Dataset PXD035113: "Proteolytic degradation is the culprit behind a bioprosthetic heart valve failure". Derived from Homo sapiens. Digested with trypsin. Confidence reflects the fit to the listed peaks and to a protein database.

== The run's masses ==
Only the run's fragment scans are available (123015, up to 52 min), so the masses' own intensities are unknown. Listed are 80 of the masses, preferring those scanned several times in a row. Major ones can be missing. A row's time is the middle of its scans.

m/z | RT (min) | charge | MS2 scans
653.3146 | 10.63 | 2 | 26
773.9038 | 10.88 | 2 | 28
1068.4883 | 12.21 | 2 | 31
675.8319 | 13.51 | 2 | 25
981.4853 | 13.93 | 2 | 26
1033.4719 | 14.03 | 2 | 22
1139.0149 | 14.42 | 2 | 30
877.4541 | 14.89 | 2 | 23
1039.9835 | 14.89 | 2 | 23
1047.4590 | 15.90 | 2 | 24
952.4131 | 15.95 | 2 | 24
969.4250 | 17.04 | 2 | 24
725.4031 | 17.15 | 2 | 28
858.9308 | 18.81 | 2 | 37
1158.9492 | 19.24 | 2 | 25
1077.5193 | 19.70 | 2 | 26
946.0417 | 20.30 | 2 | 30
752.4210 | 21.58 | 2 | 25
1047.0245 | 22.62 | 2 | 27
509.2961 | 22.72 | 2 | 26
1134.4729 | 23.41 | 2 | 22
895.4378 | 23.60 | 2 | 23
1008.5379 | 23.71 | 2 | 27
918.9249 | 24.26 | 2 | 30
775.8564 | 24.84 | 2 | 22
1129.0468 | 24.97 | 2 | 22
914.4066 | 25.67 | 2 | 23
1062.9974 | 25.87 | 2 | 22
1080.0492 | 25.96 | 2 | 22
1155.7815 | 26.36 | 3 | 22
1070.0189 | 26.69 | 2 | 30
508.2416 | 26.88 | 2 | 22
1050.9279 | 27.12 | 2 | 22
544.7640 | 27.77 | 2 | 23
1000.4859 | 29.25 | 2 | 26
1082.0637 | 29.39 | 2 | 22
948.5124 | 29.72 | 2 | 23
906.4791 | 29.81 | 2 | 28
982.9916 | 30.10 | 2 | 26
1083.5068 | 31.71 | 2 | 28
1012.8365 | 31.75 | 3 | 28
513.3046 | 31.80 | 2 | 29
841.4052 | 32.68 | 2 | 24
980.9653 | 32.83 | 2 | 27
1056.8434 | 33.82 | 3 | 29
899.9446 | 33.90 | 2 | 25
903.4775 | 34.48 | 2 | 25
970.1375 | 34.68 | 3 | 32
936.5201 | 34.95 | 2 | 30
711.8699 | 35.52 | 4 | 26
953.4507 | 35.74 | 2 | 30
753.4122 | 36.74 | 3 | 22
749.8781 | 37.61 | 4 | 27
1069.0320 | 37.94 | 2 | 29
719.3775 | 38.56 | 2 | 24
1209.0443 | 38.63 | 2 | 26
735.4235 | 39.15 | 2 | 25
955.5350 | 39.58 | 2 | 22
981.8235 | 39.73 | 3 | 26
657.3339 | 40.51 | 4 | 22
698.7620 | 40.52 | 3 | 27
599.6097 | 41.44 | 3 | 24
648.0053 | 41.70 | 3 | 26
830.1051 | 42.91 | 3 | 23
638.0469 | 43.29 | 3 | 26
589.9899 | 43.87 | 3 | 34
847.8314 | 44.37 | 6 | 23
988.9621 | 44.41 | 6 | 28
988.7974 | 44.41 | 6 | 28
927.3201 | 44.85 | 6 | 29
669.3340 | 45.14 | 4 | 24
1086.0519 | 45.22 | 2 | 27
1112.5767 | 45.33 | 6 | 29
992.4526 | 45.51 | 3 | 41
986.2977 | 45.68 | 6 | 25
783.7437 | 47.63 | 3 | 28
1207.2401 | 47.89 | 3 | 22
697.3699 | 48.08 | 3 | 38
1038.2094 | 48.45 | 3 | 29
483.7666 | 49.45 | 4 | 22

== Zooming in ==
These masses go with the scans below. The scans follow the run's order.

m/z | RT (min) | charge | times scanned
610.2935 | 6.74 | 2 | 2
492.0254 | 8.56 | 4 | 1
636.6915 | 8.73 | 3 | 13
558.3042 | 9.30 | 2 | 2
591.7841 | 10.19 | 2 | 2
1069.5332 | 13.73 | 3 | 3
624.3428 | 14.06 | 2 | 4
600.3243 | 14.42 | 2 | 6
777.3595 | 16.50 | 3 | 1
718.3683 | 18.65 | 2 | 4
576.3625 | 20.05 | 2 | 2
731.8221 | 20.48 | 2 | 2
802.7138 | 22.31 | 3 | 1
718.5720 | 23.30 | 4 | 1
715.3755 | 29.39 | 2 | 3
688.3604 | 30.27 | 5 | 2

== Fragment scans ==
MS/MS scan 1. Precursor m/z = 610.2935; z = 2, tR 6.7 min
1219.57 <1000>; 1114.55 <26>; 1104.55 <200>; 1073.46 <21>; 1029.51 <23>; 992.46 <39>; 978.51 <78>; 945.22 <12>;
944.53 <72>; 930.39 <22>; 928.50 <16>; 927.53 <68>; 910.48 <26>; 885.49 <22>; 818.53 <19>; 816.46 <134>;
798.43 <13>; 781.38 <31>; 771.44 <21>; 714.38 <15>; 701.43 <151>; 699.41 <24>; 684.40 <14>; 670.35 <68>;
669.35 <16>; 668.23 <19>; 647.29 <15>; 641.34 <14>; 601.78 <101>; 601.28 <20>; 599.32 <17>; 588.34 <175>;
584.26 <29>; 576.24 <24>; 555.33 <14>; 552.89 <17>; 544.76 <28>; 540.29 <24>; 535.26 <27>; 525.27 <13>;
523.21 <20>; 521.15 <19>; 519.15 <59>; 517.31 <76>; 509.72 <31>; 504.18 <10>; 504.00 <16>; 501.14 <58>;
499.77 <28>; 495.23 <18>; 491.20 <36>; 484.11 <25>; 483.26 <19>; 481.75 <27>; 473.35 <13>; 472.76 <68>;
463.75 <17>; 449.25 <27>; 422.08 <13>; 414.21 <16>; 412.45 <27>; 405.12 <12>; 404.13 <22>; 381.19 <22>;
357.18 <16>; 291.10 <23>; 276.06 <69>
Matches: {"DC(+57.02)QDIANKGAK": "99%"}
What each peak is:
- precursor, 1219.57
- y10, 1104.55
- y6, 588.34
- y7, 701.43
- y8, 816.46
- precursor-NH3++, 601.78
- y5, 517.31
- y9, 944.53
- b2, 276.06
- y9++, 472.76
- b4, 519.15
- b4-H2O, 501.14
- b3, 404.13
- b10, 1073.46
- precursor-H2O++, 601.28
- y9-H2O++, 463.75
- int QDI, 357.18
- y7-NH3, 684.40
- y8-H2O, 798.43

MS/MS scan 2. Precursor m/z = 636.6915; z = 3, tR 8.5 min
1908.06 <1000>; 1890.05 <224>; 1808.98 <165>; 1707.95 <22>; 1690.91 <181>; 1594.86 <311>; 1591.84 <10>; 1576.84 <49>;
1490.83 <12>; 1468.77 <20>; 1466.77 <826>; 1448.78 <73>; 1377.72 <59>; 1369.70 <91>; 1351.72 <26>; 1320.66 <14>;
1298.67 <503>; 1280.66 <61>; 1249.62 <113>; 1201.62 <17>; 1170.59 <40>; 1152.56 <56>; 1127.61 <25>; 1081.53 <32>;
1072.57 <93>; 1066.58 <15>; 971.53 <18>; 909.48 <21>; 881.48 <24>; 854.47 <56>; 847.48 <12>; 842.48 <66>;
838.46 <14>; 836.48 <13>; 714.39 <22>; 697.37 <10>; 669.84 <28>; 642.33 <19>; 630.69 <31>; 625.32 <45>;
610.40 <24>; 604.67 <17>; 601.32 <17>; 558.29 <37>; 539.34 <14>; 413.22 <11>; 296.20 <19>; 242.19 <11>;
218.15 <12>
Matches: {"VTIKPAPETEKRPQDAK": "99%"}
What each peak is:
- precursor, 1908.06
- y13, 1466.77
- y11, 1298.67
- y14, 1594.86
- b15, 1690.91
- y16, 1808.98
- y9, 1072.57
- y12, 1369.70
- y7, 842.48
- y11-H2O, 1280.66
- y15++, 854.47
- y14-H2O, 1576.84
- y5, 558.29
- precursor-H2O+++, 630.69
- b16++, 881.48
- b6, 610.40
- y15, 1707.95
- y6, 714.39
- b3-H2O, 296.20
- y8, 971.53
- y10, 1201.62
- y10++, 601.32
- b10, 1066.58
- b8, 836.48
- y2, 218.15
- int IK, 242.19
- y6-NH3, 697.37

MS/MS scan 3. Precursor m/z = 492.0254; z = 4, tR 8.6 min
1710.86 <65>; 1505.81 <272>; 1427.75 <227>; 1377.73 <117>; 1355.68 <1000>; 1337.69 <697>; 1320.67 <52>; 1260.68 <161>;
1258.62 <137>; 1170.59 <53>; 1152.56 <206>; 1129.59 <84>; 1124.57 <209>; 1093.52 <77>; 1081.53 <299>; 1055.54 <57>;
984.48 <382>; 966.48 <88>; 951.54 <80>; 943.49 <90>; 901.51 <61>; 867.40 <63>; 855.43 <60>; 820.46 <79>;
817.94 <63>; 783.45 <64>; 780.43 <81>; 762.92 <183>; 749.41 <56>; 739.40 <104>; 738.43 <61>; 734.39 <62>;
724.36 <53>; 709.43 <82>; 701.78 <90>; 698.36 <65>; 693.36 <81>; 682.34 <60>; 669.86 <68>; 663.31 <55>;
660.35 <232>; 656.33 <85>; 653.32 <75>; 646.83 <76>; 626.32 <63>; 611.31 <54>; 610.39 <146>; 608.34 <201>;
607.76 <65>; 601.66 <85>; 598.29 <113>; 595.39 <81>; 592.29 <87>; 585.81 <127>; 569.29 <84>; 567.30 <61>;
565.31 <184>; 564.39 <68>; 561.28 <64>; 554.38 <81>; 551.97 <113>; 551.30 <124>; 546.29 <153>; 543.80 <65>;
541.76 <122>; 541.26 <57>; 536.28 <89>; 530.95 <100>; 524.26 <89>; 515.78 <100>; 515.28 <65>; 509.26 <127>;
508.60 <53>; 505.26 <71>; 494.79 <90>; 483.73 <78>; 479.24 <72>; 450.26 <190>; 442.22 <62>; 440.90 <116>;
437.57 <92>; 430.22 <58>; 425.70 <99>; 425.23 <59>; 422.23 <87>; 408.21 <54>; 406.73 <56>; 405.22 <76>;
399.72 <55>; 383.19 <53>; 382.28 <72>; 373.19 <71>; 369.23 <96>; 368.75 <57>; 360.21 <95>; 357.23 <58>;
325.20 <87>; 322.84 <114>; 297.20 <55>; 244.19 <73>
Matches: {"VTIKPAPETEK(+57.02)RPQDAK": "30%", "VTIKPAPETEKRPQD(+57.02)AK": "5%", "other": "65%"}
What each peak is, taking the likeliest candidate:
- y11, 1355.68
- y11-H2O, 1337.69
- y7++, 450.26
- y9++, 565.31
- b6, 610.39
- y10, 1258.62
- y14+++, 551.30
- y9, 1129.59
- y14-NH3++, 817.94
- y5-NH3, 541.26
- y13+++, 508.60

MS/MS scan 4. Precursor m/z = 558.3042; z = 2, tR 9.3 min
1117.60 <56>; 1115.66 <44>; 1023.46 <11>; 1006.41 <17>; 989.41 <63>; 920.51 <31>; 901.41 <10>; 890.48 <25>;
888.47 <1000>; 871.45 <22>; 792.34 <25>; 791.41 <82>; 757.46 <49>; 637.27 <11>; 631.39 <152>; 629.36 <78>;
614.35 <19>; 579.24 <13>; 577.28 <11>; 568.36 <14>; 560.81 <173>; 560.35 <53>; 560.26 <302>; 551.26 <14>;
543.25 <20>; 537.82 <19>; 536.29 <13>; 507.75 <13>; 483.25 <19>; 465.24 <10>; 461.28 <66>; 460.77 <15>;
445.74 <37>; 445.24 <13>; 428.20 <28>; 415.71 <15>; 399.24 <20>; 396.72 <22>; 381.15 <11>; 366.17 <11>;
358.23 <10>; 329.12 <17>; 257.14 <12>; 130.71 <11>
Matches: {"NIPC(+57.02)AVTK(+57.02)R": "70%", "other": "30%"}
What each peak is:
- y7, 888.47
- y5, 631.39
- y3, 461.28
- y4, 560.35
- int PC(+57.02)AV, 428.20
- y7-NH3, 871.45
- int PC(+57.02)A, 329.12

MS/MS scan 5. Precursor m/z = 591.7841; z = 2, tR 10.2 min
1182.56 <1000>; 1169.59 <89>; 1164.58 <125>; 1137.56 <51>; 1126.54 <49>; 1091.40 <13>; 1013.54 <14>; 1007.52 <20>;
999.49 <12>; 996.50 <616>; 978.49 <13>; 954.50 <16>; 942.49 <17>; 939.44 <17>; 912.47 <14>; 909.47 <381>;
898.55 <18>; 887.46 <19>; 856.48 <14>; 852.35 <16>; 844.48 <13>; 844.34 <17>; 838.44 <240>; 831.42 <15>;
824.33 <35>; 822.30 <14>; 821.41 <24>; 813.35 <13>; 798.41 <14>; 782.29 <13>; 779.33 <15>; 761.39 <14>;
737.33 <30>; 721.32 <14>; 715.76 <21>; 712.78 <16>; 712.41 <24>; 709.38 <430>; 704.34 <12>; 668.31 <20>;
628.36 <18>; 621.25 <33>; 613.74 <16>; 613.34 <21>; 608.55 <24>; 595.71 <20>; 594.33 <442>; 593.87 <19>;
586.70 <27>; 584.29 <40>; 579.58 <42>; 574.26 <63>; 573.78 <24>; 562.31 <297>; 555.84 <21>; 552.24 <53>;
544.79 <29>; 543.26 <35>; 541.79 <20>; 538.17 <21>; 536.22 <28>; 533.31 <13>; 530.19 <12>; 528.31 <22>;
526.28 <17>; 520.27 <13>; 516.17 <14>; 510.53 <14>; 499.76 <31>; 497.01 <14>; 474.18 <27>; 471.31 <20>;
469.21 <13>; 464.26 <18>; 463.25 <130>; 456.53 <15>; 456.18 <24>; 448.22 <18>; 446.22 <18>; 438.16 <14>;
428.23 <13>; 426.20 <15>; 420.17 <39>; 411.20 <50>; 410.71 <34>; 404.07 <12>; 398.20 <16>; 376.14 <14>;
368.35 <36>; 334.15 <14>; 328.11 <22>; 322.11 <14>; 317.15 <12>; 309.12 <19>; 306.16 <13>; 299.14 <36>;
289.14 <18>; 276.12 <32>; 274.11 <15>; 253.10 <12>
Matches: {"GESAEFVC(+57.02)KR": "99%"}
What each peak is:
- precursor, 1182.56
- y8, 996.50
- y5, 709.38
- y7, 909.47
- y4, 562.31
- y6, 838.44
- y3, 463.25
- y6-NH3++, 411.20
- y6-H2O++, 410.71
- b6, 621.25
- int EFVC(+57.02), 536.22
- b5, 474.18
- y6-NH3, 821.41
- y3-NH3, 446.22
- b3, 274.11
- y8-H2O, 978.49

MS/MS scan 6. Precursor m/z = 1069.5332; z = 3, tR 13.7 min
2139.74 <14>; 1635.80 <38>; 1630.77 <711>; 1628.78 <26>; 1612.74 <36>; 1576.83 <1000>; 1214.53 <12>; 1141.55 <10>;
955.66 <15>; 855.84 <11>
Matches: no peptide assigned

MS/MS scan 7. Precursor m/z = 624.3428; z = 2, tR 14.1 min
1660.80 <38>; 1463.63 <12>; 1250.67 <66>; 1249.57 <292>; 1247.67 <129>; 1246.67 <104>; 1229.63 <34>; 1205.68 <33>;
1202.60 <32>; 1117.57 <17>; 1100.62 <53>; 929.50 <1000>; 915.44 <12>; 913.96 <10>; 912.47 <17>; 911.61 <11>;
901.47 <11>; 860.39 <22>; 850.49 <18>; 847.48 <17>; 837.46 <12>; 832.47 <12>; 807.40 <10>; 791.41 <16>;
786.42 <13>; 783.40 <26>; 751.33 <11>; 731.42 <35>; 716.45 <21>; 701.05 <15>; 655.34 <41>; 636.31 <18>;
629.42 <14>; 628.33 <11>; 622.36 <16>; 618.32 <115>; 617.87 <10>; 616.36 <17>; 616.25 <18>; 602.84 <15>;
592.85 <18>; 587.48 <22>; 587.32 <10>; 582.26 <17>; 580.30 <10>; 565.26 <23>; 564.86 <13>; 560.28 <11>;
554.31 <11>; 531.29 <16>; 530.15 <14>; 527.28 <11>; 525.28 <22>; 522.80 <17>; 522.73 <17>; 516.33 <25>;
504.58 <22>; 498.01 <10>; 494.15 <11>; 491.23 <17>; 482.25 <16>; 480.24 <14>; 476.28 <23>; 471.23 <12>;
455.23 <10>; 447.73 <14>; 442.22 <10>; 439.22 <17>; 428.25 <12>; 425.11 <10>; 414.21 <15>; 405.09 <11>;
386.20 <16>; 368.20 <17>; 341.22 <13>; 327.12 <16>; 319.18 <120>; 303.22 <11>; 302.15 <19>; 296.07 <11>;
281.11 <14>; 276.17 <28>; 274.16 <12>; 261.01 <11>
Matches: {"FK(+43.01)PTLSQQQK": "85%", "other": "15%"}
What each peak is:
- y8, 929.50
- b2, 319.18
- y5, 618.32
- y9, 1100.62
- int PTLSQQ, 655.34
- y6, 731.42
- b2-NH3, 302.15
- y8-NH3, 912.47
- y4, 531.29
- y3-NH3, 386.20
- y7, 832.47

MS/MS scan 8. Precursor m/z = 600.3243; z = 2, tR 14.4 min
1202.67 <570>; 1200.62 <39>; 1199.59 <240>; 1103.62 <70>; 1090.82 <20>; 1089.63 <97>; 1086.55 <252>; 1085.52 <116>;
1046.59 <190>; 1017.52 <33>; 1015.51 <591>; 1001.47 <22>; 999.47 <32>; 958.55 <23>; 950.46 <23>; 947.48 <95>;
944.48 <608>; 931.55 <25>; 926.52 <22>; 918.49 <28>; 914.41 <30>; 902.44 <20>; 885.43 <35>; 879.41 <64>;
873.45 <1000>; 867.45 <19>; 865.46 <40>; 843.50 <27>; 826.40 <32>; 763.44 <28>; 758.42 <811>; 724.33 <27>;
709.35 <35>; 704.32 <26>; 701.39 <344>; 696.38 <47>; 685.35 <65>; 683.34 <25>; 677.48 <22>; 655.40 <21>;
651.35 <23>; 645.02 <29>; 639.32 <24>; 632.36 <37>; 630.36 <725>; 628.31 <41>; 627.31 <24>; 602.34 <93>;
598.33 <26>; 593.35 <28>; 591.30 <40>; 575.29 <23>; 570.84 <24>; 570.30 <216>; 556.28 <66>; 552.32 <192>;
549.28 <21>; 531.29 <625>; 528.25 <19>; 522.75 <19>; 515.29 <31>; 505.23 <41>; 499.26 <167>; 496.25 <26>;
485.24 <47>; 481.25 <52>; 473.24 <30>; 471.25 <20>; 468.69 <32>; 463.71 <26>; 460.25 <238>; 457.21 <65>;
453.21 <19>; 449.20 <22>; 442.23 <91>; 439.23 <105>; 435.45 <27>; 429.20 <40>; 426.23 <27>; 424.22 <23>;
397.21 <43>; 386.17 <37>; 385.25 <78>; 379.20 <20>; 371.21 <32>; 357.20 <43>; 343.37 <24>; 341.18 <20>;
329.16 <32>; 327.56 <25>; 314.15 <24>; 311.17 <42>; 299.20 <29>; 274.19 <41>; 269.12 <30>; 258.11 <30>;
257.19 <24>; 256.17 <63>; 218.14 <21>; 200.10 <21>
Matches: {"LAAADGAVAGEVR": "99%"}
What each peak is:
- y9, 873.45
- y8, 758.42
- y6, 630.36
- y5, 531.29
- y10, 944.48
- y11, 1015.51
- y7, 701.39
- y12, 1086.55
- y4, 460.25
- b6, 499.26
- b5, 442.23
- b3, 256.17
- y2, 274.19
- b8-H2O, 651.35
- b5-H2O, 424.22

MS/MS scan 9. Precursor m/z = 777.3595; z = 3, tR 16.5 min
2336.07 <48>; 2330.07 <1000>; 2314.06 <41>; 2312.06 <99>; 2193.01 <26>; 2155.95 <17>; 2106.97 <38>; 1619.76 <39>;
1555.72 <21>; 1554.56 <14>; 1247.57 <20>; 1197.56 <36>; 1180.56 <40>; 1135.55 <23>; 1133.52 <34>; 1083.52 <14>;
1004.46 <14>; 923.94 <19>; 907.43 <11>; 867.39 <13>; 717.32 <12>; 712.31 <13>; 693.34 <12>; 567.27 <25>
Matches: {"HSVC(+57.02)IN(+0.98)GKWNPEVDC(+57.02)TEKR": "98%"}
What each peak is:
- precursor, 2330.07
- b10, 1197.56
- y9, 1133.52
- y18, 2193.01
- y9++, 567.27
- y10, 1247.57
- y15++, 923.94
- b18, 2155.95
- b9, 1083.52
- y14++, 867.39
- b6, 712.31
- y5, 693.34
- y11++, 717.32
- y7, 907.43

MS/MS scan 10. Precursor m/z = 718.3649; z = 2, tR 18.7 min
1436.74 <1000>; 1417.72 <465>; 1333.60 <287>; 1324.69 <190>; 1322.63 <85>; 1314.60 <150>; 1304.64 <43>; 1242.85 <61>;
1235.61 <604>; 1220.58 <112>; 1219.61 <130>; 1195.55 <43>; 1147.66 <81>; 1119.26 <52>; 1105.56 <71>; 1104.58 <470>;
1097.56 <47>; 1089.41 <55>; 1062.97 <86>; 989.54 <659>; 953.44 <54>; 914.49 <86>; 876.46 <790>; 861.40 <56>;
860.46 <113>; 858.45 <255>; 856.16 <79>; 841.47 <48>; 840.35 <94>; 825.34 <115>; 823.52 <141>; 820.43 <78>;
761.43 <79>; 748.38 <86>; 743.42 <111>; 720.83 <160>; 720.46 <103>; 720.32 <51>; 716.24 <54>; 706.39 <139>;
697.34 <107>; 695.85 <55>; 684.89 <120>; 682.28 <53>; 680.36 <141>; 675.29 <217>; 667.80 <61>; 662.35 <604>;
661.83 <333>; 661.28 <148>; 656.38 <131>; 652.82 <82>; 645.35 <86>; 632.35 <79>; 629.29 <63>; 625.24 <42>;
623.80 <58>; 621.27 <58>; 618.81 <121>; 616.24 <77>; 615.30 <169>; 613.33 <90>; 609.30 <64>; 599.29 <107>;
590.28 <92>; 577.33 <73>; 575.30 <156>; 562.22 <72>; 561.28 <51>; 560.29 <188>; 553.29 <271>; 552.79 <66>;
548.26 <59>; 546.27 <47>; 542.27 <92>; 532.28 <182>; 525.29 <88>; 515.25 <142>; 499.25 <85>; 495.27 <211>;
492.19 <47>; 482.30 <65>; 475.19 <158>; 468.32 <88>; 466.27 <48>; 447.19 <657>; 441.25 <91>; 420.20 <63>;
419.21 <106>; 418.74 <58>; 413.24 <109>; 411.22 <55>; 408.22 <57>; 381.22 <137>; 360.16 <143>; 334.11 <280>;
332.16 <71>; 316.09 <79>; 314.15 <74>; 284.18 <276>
Matches: {"LSMDIDVSYKHK": "99%"}
What each peak is:
- y7, 876.46
- y8, 989.54
- b4, 447.19
- y10, 1235.61
- y9, 1104.58
- y11++, 661.83
- int SMD, 334.11
- y2, 284.18
- y7-H2O, 858.45
- b6, 675.29
- y8++, 495.27
- int MDI, 360.16
- y6++, 381.22
- y6-H2O, 743.42
- b5-H2O, 542.27
- y11, 1322.63
- y11-H2O++, 652.82
- y6, 761.43
- int SMD-H2O, 316.09
- b3-H2O, 314.15
- b3, 332.16
- y9++, 552.79
- y10-H2O++, 609.30
- b8, 861.40
- y11-H2O, 1304.64

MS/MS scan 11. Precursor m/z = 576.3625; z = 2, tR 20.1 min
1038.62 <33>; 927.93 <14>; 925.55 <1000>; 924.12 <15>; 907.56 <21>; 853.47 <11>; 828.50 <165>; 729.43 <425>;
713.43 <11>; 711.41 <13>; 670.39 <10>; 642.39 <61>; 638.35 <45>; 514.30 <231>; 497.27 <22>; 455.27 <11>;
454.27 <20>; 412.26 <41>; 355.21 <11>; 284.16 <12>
Matches: {"LLPVSKPEIR": "99%"}
What each peak is:
- y8, 925.55
- y6, 729.43
- y4, 514.30
- y7, 828.50
- y5, 642.39
- int PVSKPE, 638.35
- int PVSK, 412.26
- y9, 1038.62
- y4-NH3, 497.27
- y8-H2O++, 454.27
- y6-H2O, 711.41
- int PVS, 284.16

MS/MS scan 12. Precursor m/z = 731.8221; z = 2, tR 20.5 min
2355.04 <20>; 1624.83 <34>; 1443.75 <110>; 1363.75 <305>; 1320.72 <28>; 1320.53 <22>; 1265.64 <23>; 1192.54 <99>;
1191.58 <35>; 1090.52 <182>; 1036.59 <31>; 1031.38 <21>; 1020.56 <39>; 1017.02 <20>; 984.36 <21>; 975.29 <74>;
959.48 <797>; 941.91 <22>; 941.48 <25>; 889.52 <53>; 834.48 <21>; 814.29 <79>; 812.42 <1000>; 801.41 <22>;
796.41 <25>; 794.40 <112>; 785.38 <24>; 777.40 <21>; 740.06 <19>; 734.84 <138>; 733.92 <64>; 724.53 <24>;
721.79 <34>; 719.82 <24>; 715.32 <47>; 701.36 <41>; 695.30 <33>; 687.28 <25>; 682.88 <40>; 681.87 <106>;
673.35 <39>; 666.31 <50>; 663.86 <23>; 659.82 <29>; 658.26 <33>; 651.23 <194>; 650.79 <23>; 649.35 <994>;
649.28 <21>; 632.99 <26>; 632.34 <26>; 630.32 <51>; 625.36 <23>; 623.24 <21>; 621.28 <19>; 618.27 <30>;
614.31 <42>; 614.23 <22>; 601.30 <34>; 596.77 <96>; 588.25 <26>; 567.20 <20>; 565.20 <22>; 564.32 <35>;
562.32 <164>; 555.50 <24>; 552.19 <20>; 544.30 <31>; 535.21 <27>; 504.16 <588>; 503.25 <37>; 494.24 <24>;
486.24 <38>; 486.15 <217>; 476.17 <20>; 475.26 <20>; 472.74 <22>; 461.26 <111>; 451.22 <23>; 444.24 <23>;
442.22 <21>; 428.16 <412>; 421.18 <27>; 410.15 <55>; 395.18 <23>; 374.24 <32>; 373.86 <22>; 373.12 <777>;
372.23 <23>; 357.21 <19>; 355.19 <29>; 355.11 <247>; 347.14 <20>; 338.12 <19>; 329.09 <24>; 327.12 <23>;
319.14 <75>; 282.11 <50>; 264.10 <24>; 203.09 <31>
Matches: {"(-17.03)-QC(+57.02)TMFYSTSNIK": "99%"}
What each peak is:
- y7, 812.42
- y6, 649.35
- y8, 959.48
- b3, 373.12
- b4, 504.16
- b3-H2O, 355.11
- b4-H2O, 486.15
- b5, 651.23
- y9, 1090.52
- y5, 562.32
- y7-H2O, 794.40
- b6, 814.29
- y10, 1191.58
- y3, 374.24
- y8-H2O, 941.48
- b8-H2O, 984.36
- a4, 476.17
- y3-NH3, 357.21

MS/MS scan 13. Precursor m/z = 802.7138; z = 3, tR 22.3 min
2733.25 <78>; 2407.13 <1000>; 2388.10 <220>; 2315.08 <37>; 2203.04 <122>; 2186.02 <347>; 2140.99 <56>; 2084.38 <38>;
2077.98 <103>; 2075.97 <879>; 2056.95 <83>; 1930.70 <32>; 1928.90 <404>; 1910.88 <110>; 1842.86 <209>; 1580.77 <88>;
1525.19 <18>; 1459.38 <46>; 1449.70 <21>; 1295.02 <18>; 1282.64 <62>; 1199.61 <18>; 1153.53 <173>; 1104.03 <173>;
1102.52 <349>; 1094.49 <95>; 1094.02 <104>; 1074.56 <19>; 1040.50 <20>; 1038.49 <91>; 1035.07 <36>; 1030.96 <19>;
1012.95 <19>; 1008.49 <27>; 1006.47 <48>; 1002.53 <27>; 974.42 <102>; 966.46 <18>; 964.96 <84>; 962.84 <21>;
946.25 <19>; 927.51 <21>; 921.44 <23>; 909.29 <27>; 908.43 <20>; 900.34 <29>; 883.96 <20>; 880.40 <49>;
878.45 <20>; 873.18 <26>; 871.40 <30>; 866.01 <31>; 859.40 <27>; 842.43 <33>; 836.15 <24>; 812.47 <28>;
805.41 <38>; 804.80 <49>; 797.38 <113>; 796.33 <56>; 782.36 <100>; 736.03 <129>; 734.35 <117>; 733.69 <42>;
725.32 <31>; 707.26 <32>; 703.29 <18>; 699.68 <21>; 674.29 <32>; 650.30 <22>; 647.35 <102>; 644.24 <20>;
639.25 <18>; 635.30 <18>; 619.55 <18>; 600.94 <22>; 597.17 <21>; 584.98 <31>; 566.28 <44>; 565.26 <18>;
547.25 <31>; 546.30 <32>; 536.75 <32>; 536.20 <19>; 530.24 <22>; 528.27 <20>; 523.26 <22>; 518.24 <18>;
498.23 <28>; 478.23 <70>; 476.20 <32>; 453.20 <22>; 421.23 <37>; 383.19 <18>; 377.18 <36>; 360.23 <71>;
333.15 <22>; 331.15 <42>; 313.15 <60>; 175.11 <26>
Matches: {"TTQFSC(+57.02)TLGEKFEETTADGRK": "99%"}
What each peak is:
- y18, 2075.97
- y17, 1928.90
- y19++, 1102.52
- y19-H2O, 2186.02
- y13++, 734.35
- y17-H2O, 1910.88
- y19-NH3++, 1094.02
- y6, 647.35
- y18++, 1038.49
- y17++, 964.96
- y3, 360.23
- b4, 478.23
- b3-H2O, 313.15
- b15++, 880.40
- y9, 1006.47
- int TQF, 377.18
- y5, 546.30
- b5-H2O, 547.25
- b15-H2O++, 871.40
- y16++, 921.44
- y13-H2O, 1449.70
- b5, 565.26

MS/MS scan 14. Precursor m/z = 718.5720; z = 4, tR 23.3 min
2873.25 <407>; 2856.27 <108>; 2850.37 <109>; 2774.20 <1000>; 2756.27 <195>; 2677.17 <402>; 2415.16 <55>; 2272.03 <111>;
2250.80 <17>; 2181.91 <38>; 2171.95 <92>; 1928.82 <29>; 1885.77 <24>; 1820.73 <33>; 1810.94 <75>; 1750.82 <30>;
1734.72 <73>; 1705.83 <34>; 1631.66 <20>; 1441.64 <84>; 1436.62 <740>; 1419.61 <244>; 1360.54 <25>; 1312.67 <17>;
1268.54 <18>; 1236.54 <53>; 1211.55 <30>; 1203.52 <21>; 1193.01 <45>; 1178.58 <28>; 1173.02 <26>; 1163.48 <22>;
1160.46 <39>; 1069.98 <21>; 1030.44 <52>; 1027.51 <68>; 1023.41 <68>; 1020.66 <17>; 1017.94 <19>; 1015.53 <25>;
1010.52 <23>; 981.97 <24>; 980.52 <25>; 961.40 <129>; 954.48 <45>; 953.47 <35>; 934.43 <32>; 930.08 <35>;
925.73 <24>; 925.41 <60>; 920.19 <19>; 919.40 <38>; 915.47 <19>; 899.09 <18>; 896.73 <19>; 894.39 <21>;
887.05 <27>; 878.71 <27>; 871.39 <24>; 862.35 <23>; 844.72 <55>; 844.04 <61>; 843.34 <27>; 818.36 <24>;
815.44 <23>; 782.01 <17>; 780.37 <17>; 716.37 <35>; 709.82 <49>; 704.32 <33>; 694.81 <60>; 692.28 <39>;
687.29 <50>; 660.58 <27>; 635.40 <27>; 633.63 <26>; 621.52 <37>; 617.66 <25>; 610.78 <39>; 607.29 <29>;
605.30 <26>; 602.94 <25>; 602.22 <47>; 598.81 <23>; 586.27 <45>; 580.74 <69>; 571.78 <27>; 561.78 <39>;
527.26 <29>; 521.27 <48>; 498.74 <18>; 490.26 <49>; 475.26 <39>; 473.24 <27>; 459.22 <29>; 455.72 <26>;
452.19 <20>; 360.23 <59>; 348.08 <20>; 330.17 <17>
Matches: {"VPFDAATLHT(-18.01)STAM(+15.99)AAQHGMDDDGTGQK": "15%", "VPFDAATLHTS(-18.01)TAM(+15.99)AAQHGMDDDGTGQK": "10%", "VPFDAATLHTST(-18.01)AM(+15.99)AAQHGMDDDGTGQK": "5%", "VPFDAAT(-18.01)LHTSTAM(+15.99)AAQHGMDDDGTGQK": "5%", "other": "65%"}
What each peak is, taking the likeliest candidate:
- y11++, 580.74
- y10, 1023.41
- y5, 490.26
- y11, 1160.46
- b11++, 561.78
- b19++, 953.47
- b4, 459.22
- y5-NH3, 473.24
- b8, 815.44
- y16-NH3, 1631.66

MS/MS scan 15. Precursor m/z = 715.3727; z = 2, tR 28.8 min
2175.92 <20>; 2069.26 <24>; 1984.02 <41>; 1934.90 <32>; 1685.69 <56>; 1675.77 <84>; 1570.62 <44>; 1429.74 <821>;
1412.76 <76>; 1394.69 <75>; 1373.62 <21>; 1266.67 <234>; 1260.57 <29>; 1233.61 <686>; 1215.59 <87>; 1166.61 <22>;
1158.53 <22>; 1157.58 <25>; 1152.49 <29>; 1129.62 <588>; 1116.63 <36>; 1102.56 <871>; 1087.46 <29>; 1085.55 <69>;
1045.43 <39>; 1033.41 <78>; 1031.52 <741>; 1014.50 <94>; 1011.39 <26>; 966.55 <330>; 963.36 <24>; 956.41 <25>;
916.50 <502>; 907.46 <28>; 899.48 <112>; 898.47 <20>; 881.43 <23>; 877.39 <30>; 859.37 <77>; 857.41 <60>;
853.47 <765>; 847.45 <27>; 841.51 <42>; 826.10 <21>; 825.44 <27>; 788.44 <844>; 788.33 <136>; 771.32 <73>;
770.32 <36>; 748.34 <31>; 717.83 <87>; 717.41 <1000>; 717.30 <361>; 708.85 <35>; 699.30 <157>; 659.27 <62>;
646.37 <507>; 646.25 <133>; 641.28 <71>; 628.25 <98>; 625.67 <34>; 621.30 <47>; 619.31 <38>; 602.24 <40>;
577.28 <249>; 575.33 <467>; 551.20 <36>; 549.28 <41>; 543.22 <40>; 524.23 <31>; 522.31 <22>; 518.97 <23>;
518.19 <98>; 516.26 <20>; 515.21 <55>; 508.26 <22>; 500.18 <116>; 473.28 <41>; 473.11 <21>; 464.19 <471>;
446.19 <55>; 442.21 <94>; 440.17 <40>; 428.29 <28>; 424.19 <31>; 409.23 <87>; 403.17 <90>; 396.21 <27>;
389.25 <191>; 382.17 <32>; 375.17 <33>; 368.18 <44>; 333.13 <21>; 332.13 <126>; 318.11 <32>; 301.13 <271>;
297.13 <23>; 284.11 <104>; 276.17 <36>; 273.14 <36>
Matches: {"YHYLPFSLPHR": "99%"}
What each peak is:
- precursor, 1429.74
- y7, 853.47
- y9, 1129.62
- b3, 464.19
- y8, 966.55
- b2, 301.13
- b4, 577.28
- y10, 1266.67
- y3, 409.23
- b3-H2O, 446.19
- a4, 549.28
- b10-H2O++, 619.31
- a2, 273.14
- y4, 522.31

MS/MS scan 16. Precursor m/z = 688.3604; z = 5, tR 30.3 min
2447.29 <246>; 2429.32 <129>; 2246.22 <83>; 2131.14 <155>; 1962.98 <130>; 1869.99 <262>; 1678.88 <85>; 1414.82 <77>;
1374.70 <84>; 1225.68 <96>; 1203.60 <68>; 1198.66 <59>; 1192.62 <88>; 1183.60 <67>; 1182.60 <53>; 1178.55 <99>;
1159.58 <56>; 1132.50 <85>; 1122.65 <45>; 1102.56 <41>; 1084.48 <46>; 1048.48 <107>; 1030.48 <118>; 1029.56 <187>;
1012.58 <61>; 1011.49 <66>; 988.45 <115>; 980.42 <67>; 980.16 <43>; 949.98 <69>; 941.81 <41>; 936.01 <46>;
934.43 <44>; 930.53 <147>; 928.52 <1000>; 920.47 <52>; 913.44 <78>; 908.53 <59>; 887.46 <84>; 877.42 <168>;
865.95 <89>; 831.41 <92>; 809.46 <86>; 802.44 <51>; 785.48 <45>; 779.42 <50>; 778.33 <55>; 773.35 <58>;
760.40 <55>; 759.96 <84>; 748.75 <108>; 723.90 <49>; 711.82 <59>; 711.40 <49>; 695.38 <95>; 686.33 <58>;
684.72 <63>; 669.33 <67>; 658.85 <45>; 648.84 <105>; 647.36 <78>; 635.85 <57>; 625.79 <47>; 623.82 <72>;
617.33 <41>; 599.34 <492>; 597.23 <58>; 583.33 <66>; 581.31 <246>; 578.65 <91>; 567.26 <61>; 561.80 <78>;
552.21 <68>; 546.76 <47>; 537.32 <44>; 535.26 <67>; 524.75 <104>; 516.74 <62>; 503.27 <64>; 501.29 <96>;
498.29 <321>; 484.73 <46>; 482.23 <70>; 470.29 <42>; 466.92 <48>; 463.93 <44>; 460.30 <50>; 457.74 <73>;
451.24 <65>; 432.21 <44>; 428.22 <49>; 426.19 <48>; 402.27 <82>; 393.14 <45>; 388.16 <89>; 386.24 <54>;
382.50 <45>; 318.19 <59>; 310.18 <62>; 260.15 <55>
Matches: {"RMPITYDNGFLFIHTDKPVYTPDQSVKVR": "90%"}
What each peak is:
- y8, 928.52
- b5, 599.34
- b4, 498.29
- y16, 1869.99
- y21, 2447.29
- y9, 1029.56
- b7, 877.42
- y21-H2O, 2429.32
- b9-H2O, 1030.48
- b9, 1048.48
- b9++, 524.75
- b10-NH3, 1178.55
- y10, 1192.62
- y8+++, 310.18
- a2, 260.15
- int YDN, 393.14
- a4, 470.29

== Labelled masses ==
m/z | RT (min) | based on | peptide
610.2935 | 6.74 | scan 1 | DC(+57.02)QDIANKGAK
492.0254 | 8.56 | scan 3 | VTIKPAPETEK(+57.02)RPQDAK (only a guess)
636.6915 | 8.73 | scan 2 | VTIKPAPETEKRPQDAK
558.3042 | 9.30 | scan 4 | NIPC(+57.02)AVTK(+57.02)R (uncertain)
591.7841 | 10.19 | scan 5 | GESAEFVC(+57.02)KR
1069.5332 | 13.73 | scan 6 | unlabelled
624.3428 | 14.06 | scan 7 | FK(+43.01)PTLSQQQK
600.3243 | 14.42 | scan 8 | LAAADGAVAGEVR
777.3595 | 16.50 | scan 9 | HSVC(+57.02)IN(+0.98)GKWNPEVDC(+57.02)TEKR
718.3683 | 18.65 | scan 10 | LSMDIDVSYKHK
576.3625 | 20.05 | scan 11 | LLPVSKPEIR
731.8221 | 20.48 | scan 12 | (-17.03)-QC(+57.02)TMFYSTSNIK
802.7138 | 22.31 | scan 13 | TTQFSC(+57.02)TLGEKFEETTADGRK
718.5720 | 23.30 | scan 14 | VPFDAATLHT(-18.01)STAM(+15.99)AAQHGMDDDGTGQK (only a guess)
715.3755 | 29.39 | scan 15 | YHYLPFSLPHR
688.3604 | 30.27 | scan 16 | RMPITYDNGFLFIHTDKPVYTPDQSVKVR